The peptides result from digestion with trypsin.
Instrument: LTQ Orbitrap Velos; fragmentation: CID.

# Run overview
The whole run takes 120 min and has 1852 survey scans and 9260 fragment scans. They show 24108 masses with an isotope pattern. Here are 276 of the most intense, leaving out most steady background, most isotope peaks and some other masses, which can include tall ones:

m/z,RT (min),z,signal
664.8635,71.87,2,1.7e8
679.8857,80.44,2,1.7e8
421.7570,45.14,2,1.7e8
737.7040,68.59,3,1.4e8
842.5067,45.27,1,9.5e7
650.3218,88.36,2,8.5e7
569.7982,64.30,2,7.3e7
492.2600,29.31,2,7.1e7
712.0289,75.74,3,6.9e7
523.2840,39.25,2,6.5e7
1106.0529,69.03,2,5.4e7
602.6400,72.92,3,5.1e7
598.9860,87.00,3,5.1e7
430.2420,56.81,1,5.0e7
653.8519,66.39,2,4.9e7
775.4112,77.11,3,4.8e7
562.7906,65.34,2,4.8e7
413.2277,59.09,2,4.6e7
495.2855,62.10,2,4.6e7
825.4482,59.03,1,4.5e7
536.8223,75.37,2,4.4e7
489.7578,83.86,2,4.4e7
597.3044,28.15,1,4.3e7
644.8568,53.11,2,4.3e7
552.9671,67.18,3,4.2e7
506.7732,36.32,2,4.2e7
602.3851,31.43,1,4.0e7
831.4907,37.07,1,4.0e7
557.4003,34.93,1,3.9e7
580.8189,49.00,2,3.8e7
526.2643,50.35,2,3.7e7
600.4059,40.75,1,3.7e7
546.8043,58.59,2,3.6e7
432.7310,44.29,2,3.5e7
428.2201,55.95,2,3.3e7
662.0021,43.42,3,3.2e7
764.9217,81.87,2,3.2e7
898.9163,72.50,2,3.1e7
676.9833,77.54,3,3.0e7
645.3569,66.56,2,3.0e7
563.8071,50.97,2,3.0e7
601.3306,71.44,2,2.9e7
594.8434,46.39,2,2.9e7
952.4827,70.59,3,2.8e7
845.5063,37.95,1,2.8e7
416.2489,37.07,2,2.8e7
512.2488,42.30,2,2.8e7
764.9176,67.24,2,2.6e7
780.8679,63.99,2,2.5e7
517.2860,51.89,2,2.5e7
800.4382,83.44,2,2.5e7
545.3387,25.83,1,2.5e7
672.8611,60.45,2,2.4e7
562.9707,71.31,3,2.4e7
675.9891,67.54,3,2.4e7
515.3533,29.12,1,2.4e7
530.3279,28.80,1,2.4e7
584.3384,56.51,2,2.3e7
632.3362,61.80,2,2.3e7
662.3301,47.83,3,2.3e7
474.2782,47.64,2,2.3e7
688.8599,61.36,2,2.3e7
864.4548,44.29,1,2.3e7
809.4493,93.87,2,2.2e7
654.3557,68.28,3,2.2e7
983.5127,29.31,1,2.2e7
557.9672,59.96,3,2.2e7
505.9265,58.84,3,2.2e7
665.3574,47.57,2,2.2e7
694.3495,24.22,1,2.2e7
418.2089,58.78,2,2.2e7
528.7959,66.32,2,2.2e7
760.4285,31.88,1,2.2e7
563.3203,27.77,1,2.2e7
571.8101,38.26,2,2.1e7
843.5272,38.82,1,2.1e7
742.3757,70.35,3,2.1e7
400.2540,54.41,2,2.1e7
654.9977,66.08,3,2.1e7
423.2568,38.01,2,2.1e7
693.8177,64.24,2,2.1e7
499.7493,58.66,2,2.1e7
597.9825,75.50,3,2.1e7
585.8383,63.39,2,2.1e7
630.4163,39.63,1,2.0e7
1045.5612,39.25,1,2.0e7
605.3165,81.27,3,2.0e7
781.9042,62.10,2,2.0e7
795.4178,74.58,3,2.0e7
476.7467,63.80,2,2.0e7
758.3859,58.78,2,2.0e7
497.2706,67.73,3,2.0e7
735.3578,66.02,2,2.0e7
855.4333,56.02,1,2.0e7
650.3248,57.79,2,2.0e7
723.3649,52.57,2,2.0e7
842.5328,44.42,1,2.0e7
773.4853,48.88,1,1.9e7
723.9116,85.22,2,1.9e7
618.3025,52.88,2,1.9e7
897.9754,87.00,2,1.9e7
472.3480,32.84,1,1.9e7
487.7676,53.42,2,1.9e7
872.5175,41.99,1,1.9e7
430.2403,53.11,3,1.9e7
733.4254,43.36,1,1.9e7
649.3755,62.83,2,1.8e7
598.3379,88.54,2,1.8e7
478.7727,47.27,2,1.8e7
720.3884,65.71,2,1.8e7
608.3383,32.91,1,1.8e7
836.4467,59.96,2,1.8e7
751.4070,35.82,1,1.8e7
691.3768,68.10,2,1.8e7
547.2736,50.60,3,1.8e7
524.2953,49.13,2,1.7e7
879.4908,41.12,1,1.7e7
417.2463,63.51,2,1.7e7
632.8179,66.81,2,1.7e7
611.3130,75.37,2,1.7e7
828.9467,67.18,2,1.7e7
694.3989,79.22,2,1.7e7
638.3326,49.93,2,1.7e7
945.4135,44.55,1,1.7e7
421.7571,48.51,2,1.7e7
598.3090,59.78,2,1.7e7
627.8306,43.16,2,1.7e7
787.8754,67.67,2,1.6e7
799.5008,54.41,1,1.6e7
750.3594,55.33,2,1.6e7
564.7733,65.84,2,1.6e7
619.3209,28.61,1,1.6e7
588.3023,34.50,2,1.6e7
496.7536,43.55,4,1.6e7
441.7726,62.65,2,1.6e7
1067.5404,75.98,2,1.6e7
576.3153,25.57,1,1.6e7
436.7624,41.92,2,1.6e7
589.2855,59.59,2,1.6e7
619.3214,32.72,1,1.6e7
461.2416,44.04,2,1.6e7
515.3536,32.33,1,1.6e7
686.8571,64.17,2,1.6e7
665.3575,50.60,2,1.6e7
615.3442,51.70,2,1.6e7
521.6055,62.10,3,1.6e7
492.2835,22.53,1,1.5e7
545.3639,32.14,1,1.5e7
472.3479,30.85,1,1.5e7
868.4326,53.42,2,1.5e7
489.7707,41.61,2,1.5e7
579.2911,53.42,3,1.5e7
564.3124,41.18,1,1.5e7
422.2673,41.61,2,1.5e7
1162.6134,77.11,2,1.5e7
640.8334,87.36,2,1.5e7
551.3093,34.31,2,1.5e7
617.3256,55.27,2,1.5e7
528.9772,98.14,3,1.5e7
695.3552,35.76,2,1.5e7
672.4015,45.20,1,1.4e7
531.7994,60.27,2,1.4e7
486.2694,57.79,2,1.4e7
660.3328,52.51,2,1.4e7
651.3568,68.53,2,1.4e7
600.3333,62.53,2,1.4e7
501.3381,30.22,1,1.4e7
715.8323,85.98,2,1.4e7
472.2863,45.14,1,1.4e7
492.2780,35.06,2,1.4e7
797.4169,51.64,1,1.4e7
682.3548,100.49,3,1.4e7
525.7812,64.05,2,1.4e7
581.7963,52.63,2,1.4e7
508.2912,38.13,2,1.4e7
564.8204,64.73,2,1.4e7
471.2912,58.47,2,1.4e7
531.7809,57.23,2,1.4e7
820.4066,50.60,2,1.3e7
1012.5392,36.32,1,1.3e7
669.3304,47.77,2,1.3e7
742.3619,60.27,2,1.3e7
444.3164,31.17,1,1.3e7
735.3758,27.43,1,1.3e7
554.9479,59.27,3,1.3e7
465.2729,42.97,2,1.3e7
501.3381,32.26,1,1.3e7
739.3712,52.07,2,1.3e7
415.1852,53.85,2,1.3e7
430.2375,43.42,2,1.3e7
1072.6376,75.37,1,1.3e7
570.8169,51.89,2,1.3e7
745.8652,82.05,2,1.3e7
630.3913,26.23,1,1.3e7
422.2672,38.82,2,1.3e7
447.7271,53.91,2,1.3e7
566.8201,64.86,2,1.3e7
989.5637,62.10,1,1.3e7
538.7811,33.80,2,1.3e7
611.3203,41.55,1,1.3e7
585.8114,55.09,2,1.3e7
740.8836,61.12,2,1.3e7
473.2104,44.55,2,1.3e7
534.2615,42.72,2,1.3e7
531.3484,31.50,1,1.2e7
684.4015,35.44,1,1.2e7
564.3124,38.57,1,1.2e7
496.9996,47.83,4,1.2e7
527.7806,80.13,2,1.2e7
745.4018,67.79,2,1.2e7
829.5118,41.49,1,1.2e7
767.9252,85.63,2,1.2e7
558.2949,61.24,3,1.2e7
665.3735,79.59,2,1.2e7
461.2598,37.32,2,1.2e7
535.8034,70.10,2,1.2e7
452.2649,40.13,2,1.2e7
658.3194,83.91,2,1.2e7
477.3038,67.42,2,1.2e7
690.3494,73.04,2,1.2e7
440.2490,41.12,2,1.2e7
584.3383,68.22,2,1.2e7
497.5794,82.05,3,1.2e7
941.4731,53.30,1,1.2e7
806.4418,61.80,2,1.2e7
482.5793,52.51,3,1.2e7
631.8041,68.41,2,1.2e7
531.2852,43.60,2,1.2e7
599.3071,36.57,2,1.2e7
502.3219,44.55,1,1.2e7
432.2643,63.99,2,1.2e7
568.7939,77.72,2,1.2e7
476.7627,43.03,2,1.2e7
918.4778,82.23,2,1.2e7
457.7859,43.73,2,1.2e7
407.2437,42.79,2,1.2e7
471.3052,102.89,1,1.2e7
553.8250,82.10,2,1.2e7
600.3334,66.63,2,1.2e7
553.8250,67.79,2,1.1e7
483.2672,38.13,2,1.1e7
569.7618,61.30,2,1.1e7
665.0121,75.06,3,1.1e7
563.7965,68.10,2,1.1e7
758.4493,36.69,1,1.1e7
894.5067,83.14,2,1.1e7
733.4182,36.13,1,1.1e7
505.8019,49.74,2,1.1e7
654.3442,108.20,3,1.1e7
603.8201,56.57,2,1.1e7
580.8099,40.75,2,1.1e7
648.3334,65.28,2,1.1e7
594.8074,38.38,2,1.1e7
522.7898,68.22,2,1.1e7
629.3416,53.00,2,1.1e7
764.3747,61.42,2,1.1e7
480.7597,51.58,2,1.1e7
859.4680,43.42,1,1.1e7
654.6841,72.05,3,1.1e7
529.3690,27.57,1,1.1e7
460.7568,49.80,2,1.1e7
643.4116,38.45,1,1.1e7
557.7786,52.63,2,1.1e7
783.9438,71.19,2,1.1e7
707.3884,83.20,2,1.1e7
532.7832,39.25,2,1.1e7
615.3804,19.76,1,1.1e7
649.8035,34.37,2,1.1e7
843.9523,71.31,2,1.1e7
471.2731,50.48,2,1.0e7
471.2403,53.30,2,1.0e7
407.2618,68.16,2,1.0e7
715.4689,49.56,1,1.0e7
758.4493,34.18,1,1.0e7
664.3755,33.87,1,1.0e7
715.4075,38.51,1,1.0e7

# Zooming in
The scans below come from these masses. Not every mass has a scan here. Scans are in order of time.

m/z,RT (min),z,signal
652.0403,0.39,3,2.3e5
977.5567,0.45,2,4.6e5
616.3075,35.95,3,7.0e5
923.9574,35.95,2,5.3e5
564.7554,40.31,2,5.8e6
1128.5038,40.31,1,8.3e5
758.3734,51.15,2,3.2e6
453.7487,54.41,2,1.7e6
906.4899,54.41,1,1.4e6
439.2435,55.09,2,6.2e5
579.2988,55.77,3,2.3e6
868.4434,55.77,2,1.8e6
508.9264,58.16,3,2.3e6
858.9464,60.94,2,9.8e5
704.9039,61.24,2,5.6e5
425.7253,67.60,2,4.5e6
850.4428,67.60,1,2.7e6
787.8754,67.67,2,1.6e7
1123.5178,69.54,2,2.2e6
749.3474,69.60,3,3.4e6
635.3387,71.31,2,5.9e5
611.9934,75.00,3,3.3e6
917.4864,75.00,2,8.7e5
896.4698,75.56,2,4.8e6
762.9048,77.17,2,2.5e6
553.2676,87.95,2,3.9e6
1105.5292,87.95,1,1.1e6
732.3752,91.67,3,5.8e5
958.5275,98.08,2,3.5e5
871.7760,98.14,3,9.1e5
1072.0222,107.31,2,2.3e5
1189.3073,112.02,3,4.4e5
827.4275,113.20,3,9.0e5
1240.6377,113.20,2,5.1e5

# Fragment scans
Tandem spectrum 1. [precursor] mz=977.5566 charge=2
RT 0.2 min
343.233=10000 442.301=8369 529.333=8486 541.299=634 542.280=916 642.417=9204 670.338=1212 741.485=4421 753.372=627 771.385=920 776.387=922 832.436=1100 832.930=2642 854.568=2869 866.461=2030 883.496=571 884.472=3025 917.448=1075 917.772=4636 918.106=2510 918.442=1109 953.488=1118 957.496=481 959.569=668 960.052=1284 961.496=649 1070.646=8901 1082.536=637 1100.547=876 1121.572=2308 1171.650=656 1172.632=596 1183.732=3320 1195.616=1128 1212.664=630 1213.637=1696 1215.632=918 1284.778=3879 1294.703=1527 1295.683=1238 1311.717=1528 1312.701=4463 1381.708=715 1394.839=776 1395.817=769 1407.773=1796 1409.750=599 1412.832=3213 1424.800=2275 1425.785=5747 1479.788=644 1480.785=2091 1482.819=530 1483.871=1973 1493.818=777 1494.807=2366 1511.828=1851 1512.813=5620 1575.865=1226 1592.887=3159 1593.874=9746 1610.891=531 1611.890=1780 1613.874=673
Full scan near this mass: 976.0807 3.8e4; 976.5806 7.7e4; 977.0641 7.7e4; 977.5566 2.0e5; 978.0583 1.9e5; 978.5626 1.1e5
Peak identities: 343.233 [y3 +PVK]; 442.301 [y4 +V]; 529.333 [y5 +S]; 642.417 [y6 +L]; 741.485 [y7 +V]; 854.568 [y8 +L]; 1070.646 [y10 +SE]; 1183.732 [y11 +L]; 1284.778 [y12 +T]; 1412.832 [y13 +Q]; 1483.871 [y14 +A]; 542.280 [b5]; 670.338 [b6 +Q]; 771.385 [b7 +T]; 884.472 [b8 +L]; 1100.547 [b10 +SE]; 1213.637 [b11 +L]; 1312.701 [b12 +V]; 1425.785 [b13 +L]; 1512.813 [b14 +S]; 1611.890 [b15 +V]; 1395.817 [y13-NH3]; 753.372 [b7-H2O]; 866.461 [b8-H2O]; 953.488 [b9-H2O]; 1082.536 [b10-H2O]; 1195.616 [b11-H2O]; 1295.683 [b12-NH3]; 1407.773 [b13-H2O]; 1494.807 [b14-H2O]; 1593.874 [b15-H2O]
Hits:
* LQ[+0.9840]N[+0.9840]LAQTLSELVLSVPVK, probability 0.98

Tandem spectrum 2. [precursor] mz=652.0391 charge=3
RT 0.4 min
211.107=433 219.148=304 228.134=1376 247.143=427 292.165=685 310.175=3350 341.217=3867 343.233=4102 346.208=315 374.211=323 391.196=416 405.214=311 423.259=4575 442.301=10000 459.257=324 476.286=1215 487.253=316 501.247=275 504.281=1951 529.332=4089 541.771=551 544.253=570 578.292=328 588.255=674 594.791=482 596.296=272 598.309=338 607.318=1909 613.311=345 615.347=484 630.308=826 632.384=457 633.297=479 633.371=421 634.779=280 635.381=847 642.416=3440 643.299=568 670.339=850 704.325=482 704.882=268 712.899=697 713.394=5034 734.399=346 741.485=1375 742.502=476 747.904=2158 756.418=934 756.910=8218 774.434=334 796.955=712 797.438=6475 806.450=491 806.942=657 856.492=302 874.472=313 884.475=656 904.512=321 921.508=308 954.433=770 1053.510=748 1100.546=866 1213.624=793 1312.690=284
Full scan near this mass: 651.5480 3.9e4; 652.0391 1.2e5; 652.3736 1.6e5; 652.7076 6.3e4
Same neutral mass as scan 1, in a different charge state and at about the same time. A modification may sit on another residue here, which would move the fragments between the two sites. Shared peaks include that scan's b10, b11, b12, y3, y4, y5, y6 and y7.
Peak identities: 343.233 [y3 +PVK]; 442.301 [y4 +V]; 529.332 [y5 +S]; 642.416 [y6 +L]; 741.485 [y7 +V]; 856.492 [y16++]; 670.339 [b6]; 884.475 [b8 +TL]; 1100.546 [b10 +SE]; 1213.624 [b11 +L]; 1312.690 [b12 +V]
Hits:
* LQ[+0.9840]NLAQ[+0.9840]TLSELVLSVPVK, probability 0.60
* LQ[+0.9840]N[+0.9840]LAQTLSELVLSVPVK, probability 0.25
* LQN[+0.9840]LAQ[+0.9840]TLSELVLSVPVK, probability 0.10
The fragments leave the site open.

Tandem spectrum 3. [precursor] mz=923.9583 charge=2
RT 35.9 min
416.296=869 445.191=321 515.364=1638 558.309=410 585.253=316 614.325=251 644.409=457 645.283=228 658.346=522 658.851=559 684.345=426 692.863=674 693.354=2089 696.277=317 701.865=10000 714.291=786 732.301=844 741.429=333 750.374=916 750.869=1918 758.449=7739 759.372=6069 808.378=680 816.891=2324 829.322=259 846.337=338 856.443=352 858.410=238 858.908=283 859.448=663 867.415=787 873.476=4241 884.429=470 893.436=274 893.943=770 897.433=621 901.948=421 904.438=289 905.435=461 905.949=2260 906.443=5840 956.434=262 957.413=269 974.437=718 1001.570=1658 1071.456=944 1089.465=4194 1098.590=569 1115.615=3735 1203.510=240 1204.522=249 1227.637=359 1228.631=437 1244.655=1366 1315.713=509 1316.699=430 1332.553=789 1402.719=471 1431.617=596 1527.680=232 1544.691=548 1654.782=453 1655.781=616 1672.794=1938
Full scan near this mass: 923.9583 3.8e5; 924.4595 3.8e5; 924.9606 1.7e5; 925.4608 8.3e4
Peak identities: 416.296 [y3 +LKR]; 515.364 [y4 +V]; 644.409 [y5 +E]; 758.449 [y6 +N]; 873.476 [y7 +D]; 1001.570 [y8 +K]; 1115.615 [y9 +N]; 558.309 [y9++]; 1244.655 [y10 +E]; 658.346 [y11++ +A]; 1402.719 [y12 +S]; 701.865 [y12++]; 759.372 [y13++ +D]; 816.891 [y14++ +D]; 867.415 [y15++ +T]; 445.191 [b4]; 732.301 [b7 +SAE]; 846.337 [b8 +N]; 974.437 [b9 +K]; 1089.465 [b10 +D]; 1203.510 [b11 +N]; 1332.553 [b12 +E]; 1431.617 [b13 +V]; 1544.691 [b14 +L]; 1672.794 [b15 +K]; 741.429 [y6-NH3]; 856.443 [y7-NH3]; 1098.590 [y9-NH3]; 1227.637 [y10-NH3]; 692.863 [y12-H2O++]; 693.354 [y12-NH3++]; 750.374 [y13-H2O++]; 750.869 [y13-NH3++]; 808.378 [y14-NH3++]; 858.410 [y15-H2O++]; 858.908 [y15-NH3++]; 585.253 [b6-H2O]; 714.291 [b7-H2O]; 829.322 [b8-NH3]; 956.434 [b9-H2O]; 957.413 [b9-NH3]; 1071.456 [b10-H2O]; 1527.680 [b14-NH3]; 1654.782 [b15-H2O]; 1655.781 [b15-NH3]; 658.851 [y11++ 13C]; 1204.522 [b11 13C]; 1228.631 [y10-NH3 13C]
Hits:
* LTDDSAENKDNEVLKR, probability 0.99

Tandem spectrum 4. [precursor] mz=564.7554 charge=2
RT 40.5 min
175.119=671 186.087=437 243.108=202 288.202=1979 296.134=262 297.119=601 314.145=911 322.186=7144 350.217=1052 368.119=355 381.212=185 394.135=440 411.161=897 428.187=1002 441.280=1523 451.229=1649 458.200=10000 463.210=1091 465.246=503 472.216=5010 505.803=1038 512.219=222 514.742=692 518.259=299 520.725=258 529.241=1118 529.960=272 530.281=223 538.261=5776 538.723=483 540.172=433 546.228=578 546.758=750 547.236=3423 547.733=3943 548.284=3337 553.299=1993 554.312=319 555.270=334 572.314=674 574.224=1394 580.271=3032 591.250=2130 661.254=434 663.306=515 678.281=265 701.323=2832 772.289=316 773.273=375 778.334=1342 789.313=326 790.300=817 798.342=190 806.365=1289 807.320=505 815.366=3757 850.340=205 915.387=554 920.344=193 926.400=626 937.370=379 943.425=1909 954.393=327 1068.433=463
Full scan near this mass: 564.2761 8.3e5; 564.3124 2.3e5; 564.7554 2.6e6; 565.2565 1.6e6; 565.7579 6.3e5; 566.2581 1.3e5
Peak identities: 175.119 [y1 +R]; 322.186 [y2 +F]; 451.229 [y3 +E]; 538.261 [y4 +S]; 701.323 [y5 +Y]; 815.366 [y6 +N]; 943.425 [y7 +Q]; 472.216 [y7++]; 529.241 [y8++ +N]; 186.087 [b2 +AN]; 314.145 [b3 +Q]; 428.187 [b4 +N]; 591.250 [b5 +Y]; 678.281 [b6 +S]; 807.320 [b7 +E]; 954.393 [b8 +F]; 798.342 [y6-NH3]; 926.400 [y7-NH3]; 463.210 [y7-H2O++]; 520.725 [y8-NH3++]; 296.134 [b3-H2O]; 297.119 [b3-NH3]; 411.161 [b4-NH3]; 574.224 [b5-NH3]; 661.254 [b6-NH3]; 789.313 [b7-H2O]; 790.300 [b7-NH3]; 937.370 [b8-NH3]; 243.108 [internal-NQ]
Hits:
* ANQNYSEFR, probability 0.99

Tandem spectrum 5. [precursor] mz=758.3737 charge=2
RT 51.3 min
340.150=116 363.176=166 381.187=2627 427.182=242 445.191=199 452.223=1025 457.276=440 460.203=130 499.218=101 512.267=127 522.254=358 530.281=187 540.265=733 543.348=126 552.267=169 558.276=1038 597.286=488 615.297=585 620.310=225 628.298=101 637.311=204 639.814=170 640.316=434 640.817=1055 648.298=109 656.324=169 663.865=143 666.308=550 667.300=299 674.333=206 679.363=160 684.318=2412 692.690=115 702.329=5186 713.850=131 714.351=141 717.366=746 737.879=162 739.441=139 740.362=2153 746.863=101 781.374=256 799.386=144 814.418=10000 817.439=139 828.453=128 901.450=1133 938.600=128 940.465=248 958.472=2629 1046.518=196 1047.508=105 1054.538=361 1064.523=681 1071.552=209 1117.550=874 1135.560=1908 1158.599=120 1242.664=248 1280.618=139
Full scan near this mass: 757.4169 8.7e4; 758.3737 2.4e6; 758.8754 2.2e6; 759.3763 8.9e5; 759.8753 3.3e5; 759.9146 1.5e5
Peak identities: 381.187 [y4]; 452.223 [y5 +A]; 620.310 [y7 +PA]; 717.366 [y8 +P]; 814.418 [y9 +P]; 901.450 [y10 +S]; 958.472 [y11 +G]; 1071.552 [y12 +L]; 637.311 [y14++ +DS]; 445.191 [b4]; 558.276 [b5 +L]; 615.297 [b6 +G]; 702.329 [b7 +S]; 799.386 [b8 +P]; 1064.523 [b11 +PPA]; 1135.560 [b12 +A]; 713.850 [b15++ +PGH]; 363.176 [y4-H2O]; 940.465 [y11-H2O]; 340.150 [b3-H2O]; 427.182 [b4-H2O]; 540.265 [b5-H2O]; 597.286 [b6-H2O]; 684.318 [b7-H2O]; 781.374 [b8-H2O]; 1046.518 [b11-H2O]; 1117.550 [b12-H2O]; 530.281 [a5]; 674.333 [a7]; 714.351 [b15++ 13C]
Hits:
* ELDSLGSPPPAAPGHA, probability 0.99

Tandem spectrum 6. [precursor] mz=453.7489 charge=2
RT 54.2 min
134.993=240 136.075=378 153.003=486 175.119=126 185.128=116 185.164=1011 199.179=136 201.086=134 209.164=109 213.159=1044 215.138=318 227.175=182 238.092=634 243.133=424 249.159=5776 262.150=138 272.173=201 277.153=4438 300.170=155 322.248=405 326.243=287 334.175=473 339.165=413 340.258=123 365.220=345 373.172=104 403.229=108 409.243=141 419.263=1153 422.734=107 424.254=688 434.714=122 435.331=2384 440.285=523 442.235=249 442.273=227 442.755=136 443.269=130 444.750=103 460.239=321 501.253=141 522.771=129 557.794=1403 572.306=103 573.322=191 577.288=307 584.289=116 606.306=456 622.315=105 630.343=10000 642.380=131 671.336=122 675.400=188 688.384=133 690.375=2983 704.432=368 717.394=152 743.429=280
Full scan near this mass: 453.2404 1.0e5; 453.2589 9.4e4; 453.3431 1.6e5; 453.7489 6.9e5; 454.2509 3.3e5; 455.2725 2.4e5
Peak identities: 460.239 [y4]; 573.322 [y5 +L]; 630.343 [y6 +G]; 743.429 [y7 +L]; 277.153 [b2 +YL]; 334.175 [b3 +G]; 249.159 [a2]; 136.075 [Imm-Y]
Hits:
* YLGLPSEK, probability 0.85

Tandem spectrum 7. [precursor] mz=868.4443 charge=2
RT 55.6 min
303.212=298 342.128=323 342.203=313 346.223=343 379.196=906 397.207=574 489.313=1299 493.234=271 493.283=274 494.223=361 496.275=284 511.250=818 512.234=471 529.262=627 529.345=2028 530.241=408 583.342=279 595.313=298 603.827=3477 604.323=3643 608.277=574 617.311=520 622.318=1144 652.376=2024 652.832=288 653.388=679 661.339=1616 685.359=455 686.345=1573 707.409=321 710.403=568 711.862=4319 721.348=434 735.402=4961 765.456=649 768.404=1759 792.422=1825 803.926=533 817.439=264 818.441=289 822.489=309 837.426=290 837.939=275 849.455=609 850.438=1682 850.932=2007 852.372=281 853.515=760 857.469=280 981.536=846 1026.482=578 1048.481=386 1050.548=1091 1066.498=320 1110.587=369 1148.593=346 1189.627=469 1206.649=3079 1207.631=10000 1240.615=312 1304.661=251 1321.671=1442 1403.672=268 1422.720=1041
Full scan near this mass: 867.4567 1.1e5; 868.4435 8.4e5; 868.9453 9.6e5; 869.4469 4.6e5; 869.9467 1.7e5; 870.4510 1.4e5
Peak identities: 303.212 [y2 +KR]; 489.313 [y4 +SV]; 652.376 [y5 +Y]; 765.456 [y6 +I]; 981.536 [y8 +N[+0.9840]T]; 1110.587 [y9 +E]; 1207.631 [y10 +P]; 604.323 [y10++]; 1321.671 [y11 +N]; 661.339 [y11++]; 1422.720 [y12 +T]; 711.862 [y12++]; 768.404 [y13++ +I]; 803.926 [y14++ +A]; 529.262 [b5]; 1189.627 [y10-H2O]; 595.313 [y10-H2O++]; 652.832 [y11-NH3++]; 397.207 [b4-H2O]; 511.250 [b5-H2O]; 512.234 [b5-NH3]; 852.372 [b8-H2O]; 1066.498 [b10-H2O]; 342.128 [internal-PEN[+0.9840]]
Hits:
* Q[+0.9840]AITNPEN[+0.9840]TIYSVKR, probability 0.99

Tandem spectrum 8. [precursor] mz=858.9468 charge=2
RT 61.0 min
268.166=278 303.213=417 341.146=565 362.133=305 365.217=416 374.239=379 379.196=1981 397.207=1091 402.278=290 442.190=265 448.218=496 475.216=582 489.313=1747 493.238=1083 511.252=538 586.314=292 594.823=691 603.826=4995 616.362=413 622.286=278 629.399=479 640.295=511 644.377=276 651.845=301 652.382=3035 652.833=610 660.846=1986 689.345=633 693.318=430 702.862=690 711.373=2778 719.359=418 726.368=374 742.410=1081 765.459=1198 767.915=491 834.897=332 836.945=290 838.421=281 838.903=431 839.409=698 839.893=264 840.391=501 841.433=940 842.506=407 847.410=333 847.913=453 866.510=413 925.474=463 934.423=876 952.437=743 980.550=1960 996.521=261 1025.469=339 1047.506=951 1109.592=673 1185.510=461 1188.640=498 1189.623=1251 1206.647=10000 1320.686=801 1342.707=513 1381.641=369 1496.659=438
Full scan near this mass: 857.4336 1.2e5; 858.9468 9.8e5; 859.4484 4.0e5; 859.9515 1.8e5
Against scan 7, this peptide measures about 18.99 Da lighter. Shared peaks include that scan's y2, y4, y5 and y6.
Peak identities: 303.213 [y2 +KR]; 402.278 [y3 +V]; 489.313 [y4 +S]; 652.382 [y5 +Y]; 765.459 [y6 +I]; 866.510 [y7 +T]; 980.550 [y8 +N]; 1109.592 [y9 +E]; 1206.647 [y10 +P]; 603.826 [y10++]; 1320.686 [y11 +N]; 660.846 [y11++]; 711.373 [y12++ +T]; 767.915 [y13++ +I]; 397.207 [b4]; 511.252 [b5 +N]; 952.437 [b9]; 1188.640 [y10-H2O]; 1189.623 [y10-NH3]; 594.823 [y10-H2O++]; 651.845 [y11-H2O++]; 702.862 [y12-NH3++]; 379.196 [b4-H2O]; 493.238 [b5-H2O]; 934.423 [b9-H2O]; 1047.506 [b10-H2O]; 268.166 [a3]; 341.146 [internal-NPE]; 442.190 [internal-TNPE]
Hits:
* [-17.0265]-QAITNPENTIYSVKR, probability 0.99

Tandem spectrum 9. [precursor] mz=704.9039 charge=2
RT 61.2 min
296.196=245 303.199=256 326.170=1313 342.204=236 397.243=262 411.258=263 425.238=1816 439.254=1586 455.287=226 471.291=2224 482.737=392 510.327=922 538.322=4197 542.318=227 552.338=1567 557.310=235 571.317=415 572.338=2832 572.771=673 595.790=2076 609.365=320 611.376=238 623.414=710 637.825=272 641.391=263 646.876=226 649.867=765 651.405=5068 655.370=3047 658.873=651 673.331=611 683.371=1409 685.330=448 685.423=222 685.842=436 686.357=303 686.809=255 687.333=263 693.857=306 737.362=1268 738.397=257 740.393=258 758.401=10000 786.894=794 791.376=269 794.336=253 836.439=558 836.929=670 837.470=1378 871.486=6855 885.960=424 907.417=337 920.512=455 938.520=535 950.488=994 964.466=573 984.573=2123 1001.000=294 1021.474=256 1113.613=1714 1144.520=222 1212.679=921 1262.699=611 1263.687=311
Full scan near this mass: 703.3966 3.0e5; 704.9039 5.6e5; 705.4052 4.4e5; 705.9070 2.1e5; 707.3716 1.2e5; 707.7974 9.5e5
Peak identities: 303.199 [y3 +GVK]; 471.291 [y5 +PA]; 572.338 [y6 +T]; 758.401 [y8 +GE]; 871.486 [y9 +I]; 984.573 [y10 +I]; 1113.613 [y11 +E]; 557.310 [y11++]; 1212.679 [y12 +V]; 655.370 [y13++ +P]; 296.196 [b3 +VPV]; 425.238 [b4 +E]; 538.322 [b5 +I]; 651.405 [b6 +I]; 837.470 [b8 +GE]; 938.520 [b9 +T]; 1262.699 [b13]; 683.371 [y7-H2O]; 740.393 [y8-H2O]; 920.512 [b9-H2O]; 397.243 [a4]; 510.327 [a5]; 623.414 [a6]; 326.170 [internal-PVE]; 342.204 [internal-VEI]; 439.254 [internal-PVEI]; 455.287 [internal-VEII]; 552.338 [internal-PVEII]
Hits:
* VPVEIIGETPAGVK, probability 0.99

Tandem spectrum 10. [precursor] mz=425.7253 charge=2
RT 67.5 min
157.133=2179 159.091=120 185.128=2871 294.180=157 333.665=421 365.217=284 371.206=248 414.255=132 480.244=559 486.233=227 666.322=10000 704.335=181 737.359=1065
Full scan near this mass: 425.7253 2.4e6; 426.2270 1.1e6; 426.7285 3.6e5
Peak identities: 294.180 [y2 +FK]; 365.217 [y3 +A]; 480.244 [y4 +D]; 666.322 [y5 +W]; 333.665 [y5++]; 737.359 [y6 +A]; 185.128 [b2 +LA]; 371.206 [b3 +W]; 486.233 [b4 +D]; 704.335 [b6 +AF]; 157.133 [a2]; 159.091 [Imm-W]
Hits:
* LAWDAFK, probability 0.99

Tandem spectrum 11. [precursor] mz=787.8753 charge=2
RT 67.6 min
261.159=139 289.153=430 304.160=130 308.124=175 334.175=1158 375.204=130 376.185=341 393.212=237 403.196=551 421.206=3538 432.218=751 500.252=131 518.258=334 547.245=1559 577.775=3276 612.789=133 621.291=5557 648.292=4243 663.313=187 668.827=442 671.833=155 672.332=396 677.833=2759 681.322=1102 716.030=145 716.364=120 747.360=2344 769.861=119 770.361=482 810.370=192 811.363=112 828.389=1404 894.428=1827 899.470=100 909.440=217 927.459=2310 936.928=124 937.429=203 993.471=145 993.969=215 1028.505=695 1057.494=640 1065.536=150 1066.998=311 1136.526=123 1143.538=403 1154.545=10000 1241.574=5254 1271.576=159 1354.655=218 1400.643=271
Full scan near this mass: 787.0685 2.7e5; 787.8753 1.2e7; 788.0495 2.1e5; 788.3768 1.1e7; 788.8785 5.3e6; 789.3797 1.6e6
Peak identities: 304.160 [y2 +ER]; 432.218 [y3 +Q]; 547.245 [y4 +D]; 648.292 [y5 +T]; 747.360 [y6 +V]; 894.428 [y7 +F]; 1057.494 [y8 +Y]; 1154.545 [y9 +P]; 577.775 [y9++]; 1241.574 [y10 +S]; 621.291 [y10++]; 1354.655 [y11 +I]; 677.833 [y11++]; 334.175 [b3 +GYI]; 421.206 [b4 +S]; 518.258 [b5 +P]; 681.322 [b6 +Y]; 828.389 [b7 +F]; 927.459 [b8 +V]; 1028.505 [b9 +T]; 1143.538 [b10 +D]; 1400.643 [b12 +QE]; 1136.526 [y9-H2O]; 668.827 [y11-H2O++]; 403.196 [b4-H2O]; 500.252 [b5-H2O]; 663.313 [b6-H2O]; 909.440 [b8-H2O]; 393.212 [a4]
Hits:
* GYISPYFVTDQER, probability 0.99

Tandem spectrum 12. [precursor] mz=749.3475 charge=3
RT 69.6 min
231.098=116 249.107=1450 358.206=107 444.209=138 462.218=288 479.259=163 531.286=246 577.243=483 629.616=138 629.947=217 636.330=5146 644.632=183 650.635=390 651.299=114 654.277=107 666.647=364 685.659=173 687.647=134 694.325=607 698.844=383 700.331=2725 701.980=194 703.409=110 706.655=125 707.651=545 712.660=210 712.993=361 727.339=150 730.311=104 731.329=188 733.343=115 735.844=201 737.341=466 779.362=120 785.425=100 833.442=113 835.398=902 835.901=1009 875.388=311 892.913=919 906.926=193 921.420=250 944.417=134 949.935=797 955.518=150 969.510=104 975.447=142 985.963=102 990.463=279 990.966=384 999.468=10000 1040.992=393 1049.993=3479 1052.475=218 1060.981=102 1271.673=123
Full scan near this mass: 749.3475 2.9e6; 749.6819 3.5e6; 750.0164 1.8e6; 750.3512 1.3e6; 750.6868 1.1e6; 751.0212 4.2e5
Peak identities: 249.107 [y2 +TE]; 462.218 [y5 +GGV]; 577.243 [y6 +D]; 654.277 [y12++]; 479.259 [b4]; 698.844 [b12++]; 835.398 [b14++ +SW]; 892.913 [b15++ +D]; 921.420 [b16++ +G]; 949.935 [b17++ +G]; 999.468 [b18++ +V]; 1049.993 [b19++ +T]; 231.098 [y2-H2O]; 444.209 [y5-H2O]; 875.388 [y16-H2O++]; 990.463 [b18-H2O++]; 1040.992 [b19-H2O++]; 835.901 [b14++ 13C]; 990.966 [b18-H2O++ 13C]
Hits:
* DLIHPTYVGREDSWDGGVTE, probability 0.90

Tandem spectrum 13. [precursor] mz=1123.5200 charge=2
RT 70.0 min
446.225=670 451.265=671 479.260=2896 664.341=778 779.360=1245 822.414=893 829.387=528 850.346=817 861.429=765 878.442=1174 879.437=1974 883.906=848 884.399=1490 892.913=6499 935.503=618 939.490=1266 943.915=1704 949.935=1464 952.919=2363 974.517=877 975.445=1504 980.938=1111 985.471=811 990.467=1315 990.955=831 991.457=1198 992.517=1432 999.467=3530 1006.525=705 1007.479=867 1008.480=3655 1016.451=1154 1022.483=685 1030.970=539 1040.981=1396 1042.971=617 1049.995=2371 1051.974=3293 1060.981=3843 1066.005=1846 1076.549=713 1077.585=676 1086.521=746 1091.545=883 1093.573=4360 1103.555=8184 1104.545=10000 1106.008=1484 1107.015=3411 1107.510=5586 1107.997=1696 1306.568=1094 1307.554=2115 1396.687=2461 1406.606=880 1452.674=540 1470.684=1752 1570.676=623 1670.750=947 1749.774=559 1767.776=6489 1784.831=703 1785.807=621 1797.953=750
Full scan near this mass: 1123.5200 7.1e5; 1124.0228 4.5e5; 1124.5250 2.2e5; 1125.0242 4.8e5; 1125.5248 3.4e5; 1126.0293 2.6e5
Same neutral mass as scan 12, in a different charge state and at about the same time. Recurring here: that scan's b4, b15++, b17++, b18++ and b19++.
Peak identities: 850.346 [y8]; 1307.554 [y12]; 1406.606 [y13 +V]; 1670.750 [y15 +TY]; 1767.776 [y16 +P]; 884.399 [y16++]; 952.919 [y17++ +H]; 1066.005 [y19++ +LI]; 479.260 [b4]; 939.490 [b8]; 1396.687 [b12]; 1784.831 [b15 +SWD]; 892.913 [b15++]; 949.935 [b17++ +GG]; 999.467 [b18++ +V]; 1049.995 [b19++ +T]; 1749.774 [y16-H2O]; 943.915 [y17-H2O++]; 822.414 [b7-H2O]; 883.906 [b15-H2O++]; 990.467 [b18-H2O++]; 990.955 [b18-NH3++]; 1040.981 [b19-H2O++]; 451.265 [a4]; 991.457 [b18-NH3++ 13C]
Hits:
* DLIHPTYVGREDSWDGGVTE, probability 0.99

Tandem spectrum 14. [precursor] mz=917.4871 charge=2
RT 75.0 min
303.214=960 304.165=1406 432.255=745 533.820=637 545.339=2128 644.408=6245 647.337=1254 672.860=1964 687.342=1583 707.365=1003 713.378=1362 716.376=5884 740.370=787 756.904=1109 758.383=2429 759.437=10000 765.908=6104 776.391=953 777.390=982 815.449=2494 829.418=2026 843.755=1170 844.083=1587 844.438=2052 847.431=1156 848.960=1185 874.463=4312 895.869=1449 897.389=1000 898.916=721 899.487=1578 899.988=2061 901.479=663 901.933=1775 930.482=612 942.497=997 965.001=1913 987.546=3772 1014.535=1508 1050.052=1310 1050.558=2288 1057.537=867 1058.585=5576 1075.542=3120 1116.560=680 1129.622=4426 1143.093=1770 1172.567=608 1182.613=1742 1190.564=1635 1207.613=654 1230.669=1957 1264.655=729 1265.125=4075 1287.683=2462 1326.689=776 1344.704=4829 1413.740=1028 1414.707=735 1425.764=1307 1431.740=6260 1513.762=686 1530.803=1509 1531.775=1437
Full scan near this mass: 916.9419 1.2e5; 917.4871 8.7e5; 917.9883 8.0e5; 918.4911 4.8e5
Peak identities: 303.214 [y2 +RK]; 432.255 [y3 +E]; 545.339 [y4 +I]; 644.408 [y5 +V]; 759.437 [y6 +N[+0.9840]]; 874.463 [y7 +D]; 987.546 [y8 +L]; 1058.585 [y9 +A]; 1129.622 [y10 +A]; 1230.669 [y11 +T]; 1287.683 [y12 +G]; 1344.704 [y13 +G]; 672.860 [y13++]; 1431.740 [y14 +S]; 716.376 [y14++]; 1530.803 [y15 +V]; 765.908 [y15++]; 815.449 [y16++ +V]; 304.165 [b3 +GFV]; 776.391 [b9]; 847.431 [b10 +A]; 1075.542 [b12 +LD]; 1190.564 [b13 +N[+0.9840]]; 1531.775 [b16 +VIE]; 844.438 [b17++ +R]; 1326.689 [y13-H2O]; 1413.740 [y14-H2O]; 1414.707 [y14-NH3]; 707.365 [y14-H2O++]; 756.904 [y15-H2O++]; 687.342 [b8-H2O]; 758.383 [b9-H2O]; 829.418 [b10-H2O]; 942.497 [b11-H2O]; 1057.537 [b12-H2O]; 1172.567 [b13-H2O]; 1513.762 [b16-H2O]
Hits:
* GFVVSGGTAALDN[+0.9840]VIERK, probability 0.99

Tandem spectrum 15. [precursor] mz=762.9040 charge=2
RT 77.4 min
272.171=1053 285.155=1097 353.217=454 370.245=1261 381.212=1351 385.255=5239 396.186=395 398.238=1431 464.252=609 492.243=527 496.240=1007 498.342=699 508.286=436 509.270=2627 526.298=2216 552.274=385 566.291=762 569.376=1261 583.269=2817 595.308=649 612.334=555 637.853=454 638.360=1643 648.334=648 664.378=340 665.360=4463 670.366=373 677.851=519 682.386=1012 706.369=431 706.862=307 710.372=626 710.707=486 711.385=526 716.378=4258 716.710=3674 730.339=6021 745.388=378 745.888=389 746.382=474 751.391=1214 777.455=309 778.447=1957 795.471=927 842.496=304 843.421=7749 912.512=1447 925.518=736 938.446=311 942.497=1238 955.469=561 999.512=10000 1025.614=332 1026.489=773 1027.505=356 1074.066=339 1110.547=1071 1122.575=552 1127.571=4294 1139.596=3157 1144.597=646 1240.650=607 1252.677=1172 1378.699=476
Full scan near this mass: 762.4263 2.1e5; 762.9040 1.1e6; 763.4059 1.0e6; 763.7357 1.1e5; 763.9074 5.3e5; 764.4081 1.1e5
Peak identities: 381.212 [y3 +YAK]; 496.240 [y4 +D]; 583.269 [y5 +S]; 730.339 [y6 +F]; 843.421 [y7 +I]; 942.497 [y8 +V]; 999.512 [y9 +G]; 1127.571 [y10 +Q]; 1240.650 [y11 +L]; 677.851 [y12++ +N]; 706.369 [y13++ +G]; 285.155 [b3 +IGN]; 398.238 [b4 +L]; 526.298 [b5 +Q]; 682.386 [b7 +GV]; 795.471 [b8 +I]; 1144.597 [b11 +FSD]; 1378.699 [b13 +YA]; 1110.547 [y10-NH3]; 508.286 [b5-H2O]; 509.270 [b5-NH3]; 566.291 [b6-NH3]; 664.378 [b7-H2O]; 665.360 [b7-NH3]; 777.455 [b8-H2O]; 778.447 [b8-NH3]; 925.518 [b9-NH3]; 370.245 [a4]
Hits:
* IGNLQGVIFSDYAK, probability 0.99

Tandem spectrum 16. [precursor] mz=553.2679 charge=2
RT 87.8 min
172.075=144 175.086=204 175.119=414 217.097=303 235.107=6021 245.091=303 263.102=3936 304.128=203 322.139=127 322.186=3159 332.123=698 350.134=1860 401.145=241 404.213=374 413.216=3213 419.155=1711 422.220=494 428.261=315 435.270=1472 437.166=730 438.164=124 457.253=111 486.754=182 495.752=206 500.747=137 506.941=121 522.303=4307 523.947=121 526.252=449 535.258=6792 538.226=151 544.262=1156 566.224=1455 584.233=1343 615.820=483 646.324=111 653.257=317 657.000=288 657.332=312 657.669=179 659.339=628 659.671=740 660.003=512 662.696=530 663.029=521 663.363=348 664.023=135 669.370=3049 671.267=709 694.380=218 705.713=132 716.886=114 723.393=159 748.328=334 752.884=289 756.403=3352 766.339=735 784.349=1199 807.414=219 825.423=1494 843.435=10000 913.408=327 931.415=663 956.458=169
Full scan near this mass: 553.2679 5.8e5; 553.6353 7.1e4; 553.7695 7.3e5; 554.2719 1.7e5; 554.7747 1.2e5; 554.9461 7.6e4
Peak identities: 175.119 [y1 +R]; 322.186 [y2 +F]; 435.270 [y3 +L]; 522.303 [y4 +S]; 669.370 [y5 +F]; 756.403 [y6 +S]; 843.435 [y7 +S]; 422.220 [y7++]; 495.752 [y8++ +F]; 263.102 [b2 +DF]; 350.134 [b3 +S]; 437.166 [b4 +S]; 584.233 [b5 +F]; 671.267 [b6 +S]; 784.349 [b7 +L]; 931.415 [b8 +F]; 825.423 [y7-H2O]; 413.216 [y7-H2O++]; 486.754 [y8-H2O++]; 245.091 [b2-H2O]; 332.123 [b3-H2O]; 419.155 [b4-H2O]; 566.224 [b5-H2O]; 653.257 [b6-H2O]; 766.339 [b7-H2O]; 913.408 [b8-H2O]; 235.107 [a2]; 322.139 [a3]; 544.262 [p-H2O++]
Hits:
* DFSSFSLFR, probability 0.99

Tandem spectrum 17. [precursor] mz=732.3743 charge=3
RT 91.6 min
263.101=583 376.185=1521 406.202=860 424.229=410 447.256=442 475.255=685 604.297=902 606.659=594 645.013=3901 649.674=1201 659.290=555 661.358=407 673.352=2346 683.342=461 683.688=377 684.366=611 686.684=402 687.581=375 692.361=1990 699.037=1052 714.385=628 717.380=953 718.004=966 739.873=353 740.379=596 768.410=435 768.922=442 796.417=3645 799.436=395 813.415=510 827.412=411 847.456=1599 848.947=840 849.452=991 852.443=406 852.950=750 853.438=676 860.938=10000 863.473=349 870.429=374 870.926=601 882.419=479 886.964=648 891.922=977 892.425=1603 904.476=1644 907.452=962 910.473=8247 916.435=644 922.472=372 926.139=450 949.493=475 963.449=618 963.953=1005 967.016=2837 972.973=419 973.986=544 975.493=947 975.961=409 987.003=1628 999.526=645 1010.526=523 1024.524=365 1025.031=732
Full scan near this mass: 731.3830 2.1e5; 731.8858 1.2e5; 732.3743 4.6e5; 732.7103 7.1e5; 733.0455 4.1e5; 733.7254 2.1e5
Peak identities: 882.419 [y7]; 1010.526 [y8 +K]; 739.873 [y12++]; 796.417 [y13++ +I]; 860.938 [y14++ +E]; 910.473 [y15++ +V]; 967.016 [y16++ +I]; 645.013 [y16+++]; 1024.524 [y17++ +D]; 263.101 [b2 +FD]; 376.185 [b3 +I]; 475.255 [b4 +V]; 604.297 [b5 +E]; 717.380 [b6 +I]; 447.256 [a4]; 740.379 [y12++ 13C]; 1025.031 [y17++ 13C]
Hits:
* FDIVEIPEELKEEASKYR, probability 0.40

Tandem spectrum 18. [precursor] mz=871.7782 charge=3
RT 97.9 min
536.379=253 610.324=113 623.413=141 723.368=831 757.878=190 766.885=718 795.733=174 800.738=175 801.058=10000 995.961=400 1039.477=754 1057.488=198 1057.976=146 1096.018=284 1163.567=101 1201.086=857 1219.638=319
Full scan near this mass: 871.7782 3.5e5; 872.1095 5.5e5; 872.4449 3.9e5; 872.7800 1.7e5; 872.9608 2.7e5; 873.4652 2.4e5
Peak identities: 995.961 [y18++]; 1039.477 [y19++ +S]; 1096.018 [y20++ +L]; 1201.086 [y22++ +PL]; 801.058 [y22+++]; 536.379 [b5]; 623.413 [b6 +S]; 1163.567 [b22++]
Hits:
* LVPLLSPGDILVDGGN[+0.9840]SFYHDDIR, probability 0.40

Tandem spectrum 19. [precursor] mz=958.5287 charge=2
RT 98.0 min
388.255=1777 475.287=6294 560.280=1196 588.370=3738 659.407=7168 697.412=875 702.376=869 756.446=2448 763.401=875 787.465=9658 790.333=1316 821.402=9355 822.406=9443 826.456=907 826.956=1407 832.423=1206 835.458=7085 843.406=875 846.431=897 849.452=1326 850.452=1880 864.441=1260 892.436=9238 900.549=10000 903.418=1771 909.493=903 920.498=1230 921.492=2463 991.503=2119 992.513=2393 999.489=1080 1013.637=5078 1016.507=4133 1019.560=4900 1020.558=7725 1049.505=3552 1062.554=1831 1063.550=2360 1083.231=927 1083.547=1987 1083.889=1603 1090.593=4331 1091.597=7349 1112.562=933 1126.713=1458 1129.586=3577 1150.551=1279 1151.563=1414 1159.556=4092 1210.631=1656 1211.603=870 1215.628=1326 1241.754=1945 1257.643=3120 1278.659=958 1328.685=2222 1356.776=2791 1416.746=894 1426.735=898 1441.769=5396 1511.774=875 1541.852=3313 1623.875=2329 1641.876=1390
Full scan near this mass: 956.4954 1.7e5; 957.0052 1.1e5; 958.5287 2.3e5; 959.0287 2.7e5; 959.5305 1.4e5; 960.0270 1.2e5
Peak identities: 388.255 [y4]; 475.287 [y5 +S]; 588.370 [y6 +L]; 659.407 [y7 +A]; 787.465 [y8 +Q]; 900.549 [y9 +L]; 1013.637 [y10 +L]; 1126.713 [y11 +L]; 1241.754 [y12 +D]; 1356.776 [y13 +D]; 1541.852 [y15 +GQ]; 835.458 [y16++ +Q]; 560.280 [b5]; 790.333 [b7 +DD]; 903.418 [b8 +L]; 1016.507 [b9 +L]; 1129.586 [b10 +L]; 1257.643 [b11 +Q]; 1328.685 [b12 +A]; 1441.769 [b13 +L]; 1641.876 [b15 +SI]; 826.456 [y16-H2O++]; 1112.562 [b10-NH3]; 1511.774 [b14-NH3]; 1623.875 [b15-H2O]; 826.956 [y16-H2O++ 13C]
Hits:
* VFQGQDDLLLQALSIGAK, probability 0.99

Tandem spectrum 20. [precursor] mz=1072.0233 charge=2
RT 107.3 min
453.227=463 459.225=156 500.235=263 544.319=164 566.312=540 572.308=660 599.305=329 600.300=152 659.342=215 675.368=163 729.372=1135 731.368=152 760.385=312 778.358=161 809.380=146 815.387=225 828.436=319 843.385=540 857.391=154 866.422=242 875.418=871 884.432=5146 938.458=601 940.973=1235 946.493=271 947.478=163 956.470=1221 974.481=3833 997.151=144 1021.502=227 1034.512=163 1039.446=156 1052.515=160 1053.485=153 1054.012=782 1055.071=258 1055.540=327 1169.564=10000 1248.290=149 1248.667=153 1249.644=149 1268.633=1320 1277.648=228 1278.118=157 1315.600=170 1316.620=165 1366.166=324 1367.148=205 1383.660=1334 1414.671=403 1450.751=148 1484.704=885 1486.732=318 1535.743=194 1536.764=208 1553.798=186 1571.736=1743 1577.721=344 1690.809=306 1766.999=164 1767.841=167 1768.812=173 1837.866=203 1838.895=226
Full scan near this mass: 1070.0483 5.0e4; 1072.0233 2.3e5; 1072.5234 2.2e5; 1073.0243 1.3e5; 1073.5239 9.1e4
Peak identities: 453.227 [y3 +FMR]; 566.312 [y4 +L]; 729.372 [y5 +Y]; 828.436 [y6 +V]; 1169.564 [y9 +PED]; 1268.633 [y10 +V]; 1383.660 [y11 +D]; 1484.704 [y12 +T]; 1571.736 [y13 +S]; 1767.841 [y15 +PV]; 884.432 [y15++]; 940.973 [y16++ +L]; 572.308 [b5]; 659.342 [b6 +S]; 760.385 [b7 +T]; 875.418 [b8 +D]; 974.481 [b9 +V]; 1315.600 [b12 +PED]; 1414.671 [b13 +V]; 1577.721 [b14 +Y]; 1690.809 [b15 +L]; 1837.866 [b16 +F]; 956.470 [b9-H2O]; 500.235 [internal-PVSTD]; 599.305 [internal-PVSTDV]
Hits:
* FDLPVSTDVPEDVYLFMR, probability 0.99

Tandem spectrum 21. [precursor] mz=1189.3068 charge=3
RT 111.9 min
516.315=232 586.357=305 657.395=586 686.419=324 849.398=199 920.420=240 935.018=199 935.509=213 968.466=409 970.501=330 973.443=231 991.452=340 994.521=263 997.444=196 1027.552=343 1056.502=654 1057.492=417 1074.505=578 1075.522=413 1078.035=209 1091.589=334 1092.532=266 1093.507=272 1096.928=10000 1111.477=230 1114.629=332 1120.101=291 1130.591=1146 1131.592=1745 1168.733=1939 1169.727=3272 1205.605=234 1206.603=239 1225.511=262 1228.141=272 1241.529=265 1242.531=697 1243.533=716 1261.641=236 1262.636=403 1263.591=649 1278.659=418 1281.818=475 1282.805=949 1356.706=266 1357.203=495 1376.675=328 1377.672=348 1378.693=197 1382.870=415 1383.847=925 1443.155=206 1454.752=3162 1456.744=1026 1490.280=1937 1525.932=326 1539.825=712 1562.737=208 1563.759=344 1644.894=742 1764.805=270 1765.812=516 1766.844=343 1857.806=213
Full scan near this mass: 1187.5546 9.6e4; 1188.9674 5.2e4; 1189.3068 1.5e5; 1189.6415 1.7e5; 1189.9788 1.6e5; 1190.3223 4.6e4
Peak identities: 935.018 [y19++]; 1091.589 [y22++ +EAL]; 1120.101 [y23++ +G]; 1228.141 [y25++ +SE]; 1278.659 [y26++ +T]; 1356.706 [y28++ +GV]; 1454.752 [y30++ +PV]; 1490.280 [y31++ +A]; 1539.825 [y32++ +V]; 1644.894 [y34++ +PI]; 1096.928 [y34+++]; 586.357 [b5]; 657.395 [b6 +A]; 1357.203 [y28++ 13C]
Hits:
* YIPIVAPVGVTSEGEALNINADEAAAVIAGALKAEK isolated at M+1, probability 0.90

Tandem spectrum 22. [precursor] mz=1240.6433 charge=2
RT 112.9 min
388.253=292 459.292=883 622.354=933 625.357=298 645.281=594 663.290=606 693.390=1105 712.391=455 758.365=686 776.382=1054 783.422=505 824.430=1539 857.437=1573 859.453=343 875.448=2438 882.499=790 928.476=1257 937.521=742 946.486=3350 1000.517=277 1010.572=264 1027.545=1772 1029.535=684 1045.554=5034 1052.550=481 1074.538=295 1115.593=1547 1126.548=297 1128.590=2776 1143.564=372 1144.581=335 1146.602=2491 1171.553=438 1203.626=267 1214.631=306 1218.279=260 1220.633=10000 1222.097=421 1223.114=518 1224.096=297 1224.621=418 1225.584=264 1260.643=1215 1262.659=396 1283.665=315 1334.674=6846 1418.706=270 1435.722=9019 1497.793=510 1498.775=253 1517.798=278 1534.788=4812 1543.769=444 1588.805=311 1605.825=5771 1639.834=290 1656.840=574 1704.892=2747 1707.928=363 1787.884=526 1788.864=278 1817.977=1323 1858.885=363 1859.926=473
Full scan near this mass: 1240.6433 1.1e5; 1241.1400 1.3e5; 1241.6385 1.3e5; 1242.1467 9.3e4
Peak identities: 388.253 [y3 +LQK]; 459.292 [y4 +A]; 622.354 [y5 +Y]; 693.390 [y6 +A]; 824.430 [y7 +M]; 937.521 [y8 +I]; 1052.550 [y9 +D]; 1220.633 [y11 +PA]; 1334.674 [y12 +N]; 1435.722 [y13 +T]; 1534.788 [y14 +V]; 1605.825 [y15 +A]; 1704.892 [y16 +V]; 1817.977 [y17 +I]; 1115.593 [y21++]; 663.290 [b6]; 776.382 [b7 +I]; 875.448 [b8 +V]; 946.486 [b9 +A]; 1045.554 [b10 +V]; 1146.602 [b11 +T]; 1260.643 [b12 +N]; 1543.769 [b15 +PAD]; 1656.840 [b16 +I]; 1787.884 [b17 +M]; 1418.706 [y13-NH3]; 1588.805 [y15-NH3]; 645.281 [b6-H2O]; 758.365 [b7-H2O]; 857.437 [b8-H2O]; 928.476 [b9-H2O]; 1027.545 [b10-H2O]; 1128.590 [b11-H2O]; 625.357 [internal-PDSIIV]
Hits:
* YSPDSIIVAVTNPADIMAYALQK, probability 0.99

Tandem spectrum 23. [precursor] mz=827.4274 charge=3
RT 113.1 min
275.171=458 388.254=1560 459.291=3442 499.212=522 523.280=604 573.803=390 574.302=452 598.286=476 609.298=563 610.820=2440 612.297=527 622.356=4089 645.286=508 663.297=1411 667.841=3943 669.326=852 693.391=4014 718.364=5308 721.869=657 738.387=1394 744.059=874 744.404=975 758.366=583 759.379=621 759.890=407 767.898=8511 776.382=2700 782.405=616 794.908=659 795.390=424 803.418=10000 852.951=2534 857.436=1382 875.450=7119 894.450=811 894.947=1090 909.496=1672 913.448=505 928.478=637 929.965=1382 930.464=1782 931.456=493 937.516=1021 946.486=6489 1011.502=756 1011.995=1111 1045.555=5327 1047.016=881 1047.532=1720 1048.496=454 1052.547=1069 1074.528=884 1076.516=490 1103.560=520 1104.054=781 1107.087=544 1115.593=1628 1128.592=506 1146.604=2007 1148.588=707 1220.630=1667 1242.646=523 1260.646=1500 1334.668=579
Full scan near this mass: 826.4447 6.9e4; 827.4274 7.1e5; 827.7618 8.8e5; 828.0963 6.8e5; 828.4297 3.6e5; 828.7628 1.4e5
The same neutral mass as scan 22, in a different charge state and at about the same time. The peaks in common include that scan's y4, y5, y6, y8, y9, y11, y12 and y21++.
Peak identities: 275.171 [y2 +QK]; 388.254 [y3 +L]; 459.291 [y4 +A]; 622.356 [y5 +Y]; 693.391 [y6 +A]; 937.516 [y8 +IM]; 1052.547 [y9 +D]; 1220.630 [y11 +PA]; 610.820 [y11++]; 1334.668 [y12 +N]; 667.841 [y12++]; 718.364 [y13++ +T]; 767.898 [y14++ +V]; 803.418 [y15++ +A]; 852.951 [y16++ +V]; 909.496 [y17++ +I]; 1115.593 [y21++]; 744.059 [y21+++]; 663.297 [b6]; 776.382 [b7 +I]; 875.450 [b8 +V]; 946.486 [b9 +A]; 1045.555 [b10 +V]; 1146.604 [b11 +T]; 1260.646 [b12 +N]; 759.379 [y14-NH3++]; 794.908 [y15-NH3++]; 1107.087 [y21-NH3++]; 645.286 [b6-H2O]; 758.366 [b7-H2O]; 857.436 [b8-H2O]; 928.478 [b9-H2O]; 1128.592 [b11-H2O]
Hits:
* YSPDSIIVAVTNPADIMAYALQK, probability 0.99

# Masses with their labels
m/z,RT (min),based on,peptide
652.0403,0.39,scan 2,LQ[+0.9840]NLAQ[+0.9840]TLSELVLSVPVK (site uncertain)
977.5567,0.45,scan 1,LQ[+0.9840]N[+0.9840]LAQTLSELVLSVPVK
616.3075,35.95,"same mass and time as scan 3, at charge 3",LTDDSAENKDNEVLKR
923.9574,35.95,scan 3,LTDDSAENKDNEVLKR
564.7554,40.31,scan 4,ANQNYSEFR
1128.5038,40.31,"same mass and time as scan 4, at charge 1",ANQNYSEFR
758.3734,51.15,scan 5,ELDSLGSPPPAAPGHA
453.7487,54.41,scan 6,YLGLPSEK
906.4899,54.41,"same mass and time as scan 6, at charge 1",YLGLPSEK
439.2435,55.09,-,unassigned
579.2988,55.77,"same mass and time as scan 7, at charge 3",Q[+0.9840]AITNPEN[+0.9840]TIYSVKR
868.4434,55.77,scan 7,Q[+0.9840]AITNPEN[+0.9840]TIYSVKR
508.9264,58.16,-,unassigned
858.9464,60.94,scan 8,[-17.0265]-QAITNPENTIYSVKR
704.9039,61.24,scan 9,VPVEIIGETPAGVK
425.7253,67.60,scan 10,LAWDAFK
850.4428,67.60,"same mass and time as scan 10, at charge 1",LAWDAFK
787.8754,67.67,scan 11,GYISPYFVTDQER
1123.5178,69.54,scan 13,DLIHPTYVGREDSWDGGVTE
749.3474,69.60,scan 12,DLIHPTYVGREDSWDGGVTE
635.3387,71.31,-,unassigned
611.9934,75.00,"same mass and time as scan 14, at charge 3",GFVVSGGTAALDN[+0.9840]VIERK
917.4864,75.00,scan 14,GFVVSGGTAALDN[+0.9840]VIERK
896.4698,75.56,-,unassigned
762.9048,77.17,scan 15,IGNLQGVIFSDYAK
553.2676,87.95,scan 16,DFSSFSLFR
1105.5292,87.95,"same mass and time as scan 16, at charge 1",DFSSFSLFR
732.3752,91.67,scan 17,FDIVEIPEELKEEASKYR (only a guess)
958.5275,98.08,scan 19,VFQGQDDLLLQALSIGAK
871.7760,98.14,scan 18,LVPLLSPGDILVDGGN[+0.9840]SFYHDDIR (only a guess)
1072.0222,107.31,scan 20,FDLPVSTDVPEDVYLFMR
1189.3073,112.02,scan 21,YIPIVAPVGVTSEGEALNINADEAAAVIAGALKAEK isolated at M+1
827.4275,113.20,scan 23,YSPDSIIVAVTNPADIMAYALQK
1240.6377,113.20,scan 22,YSPDSIIVAVTNPADIMAYALQK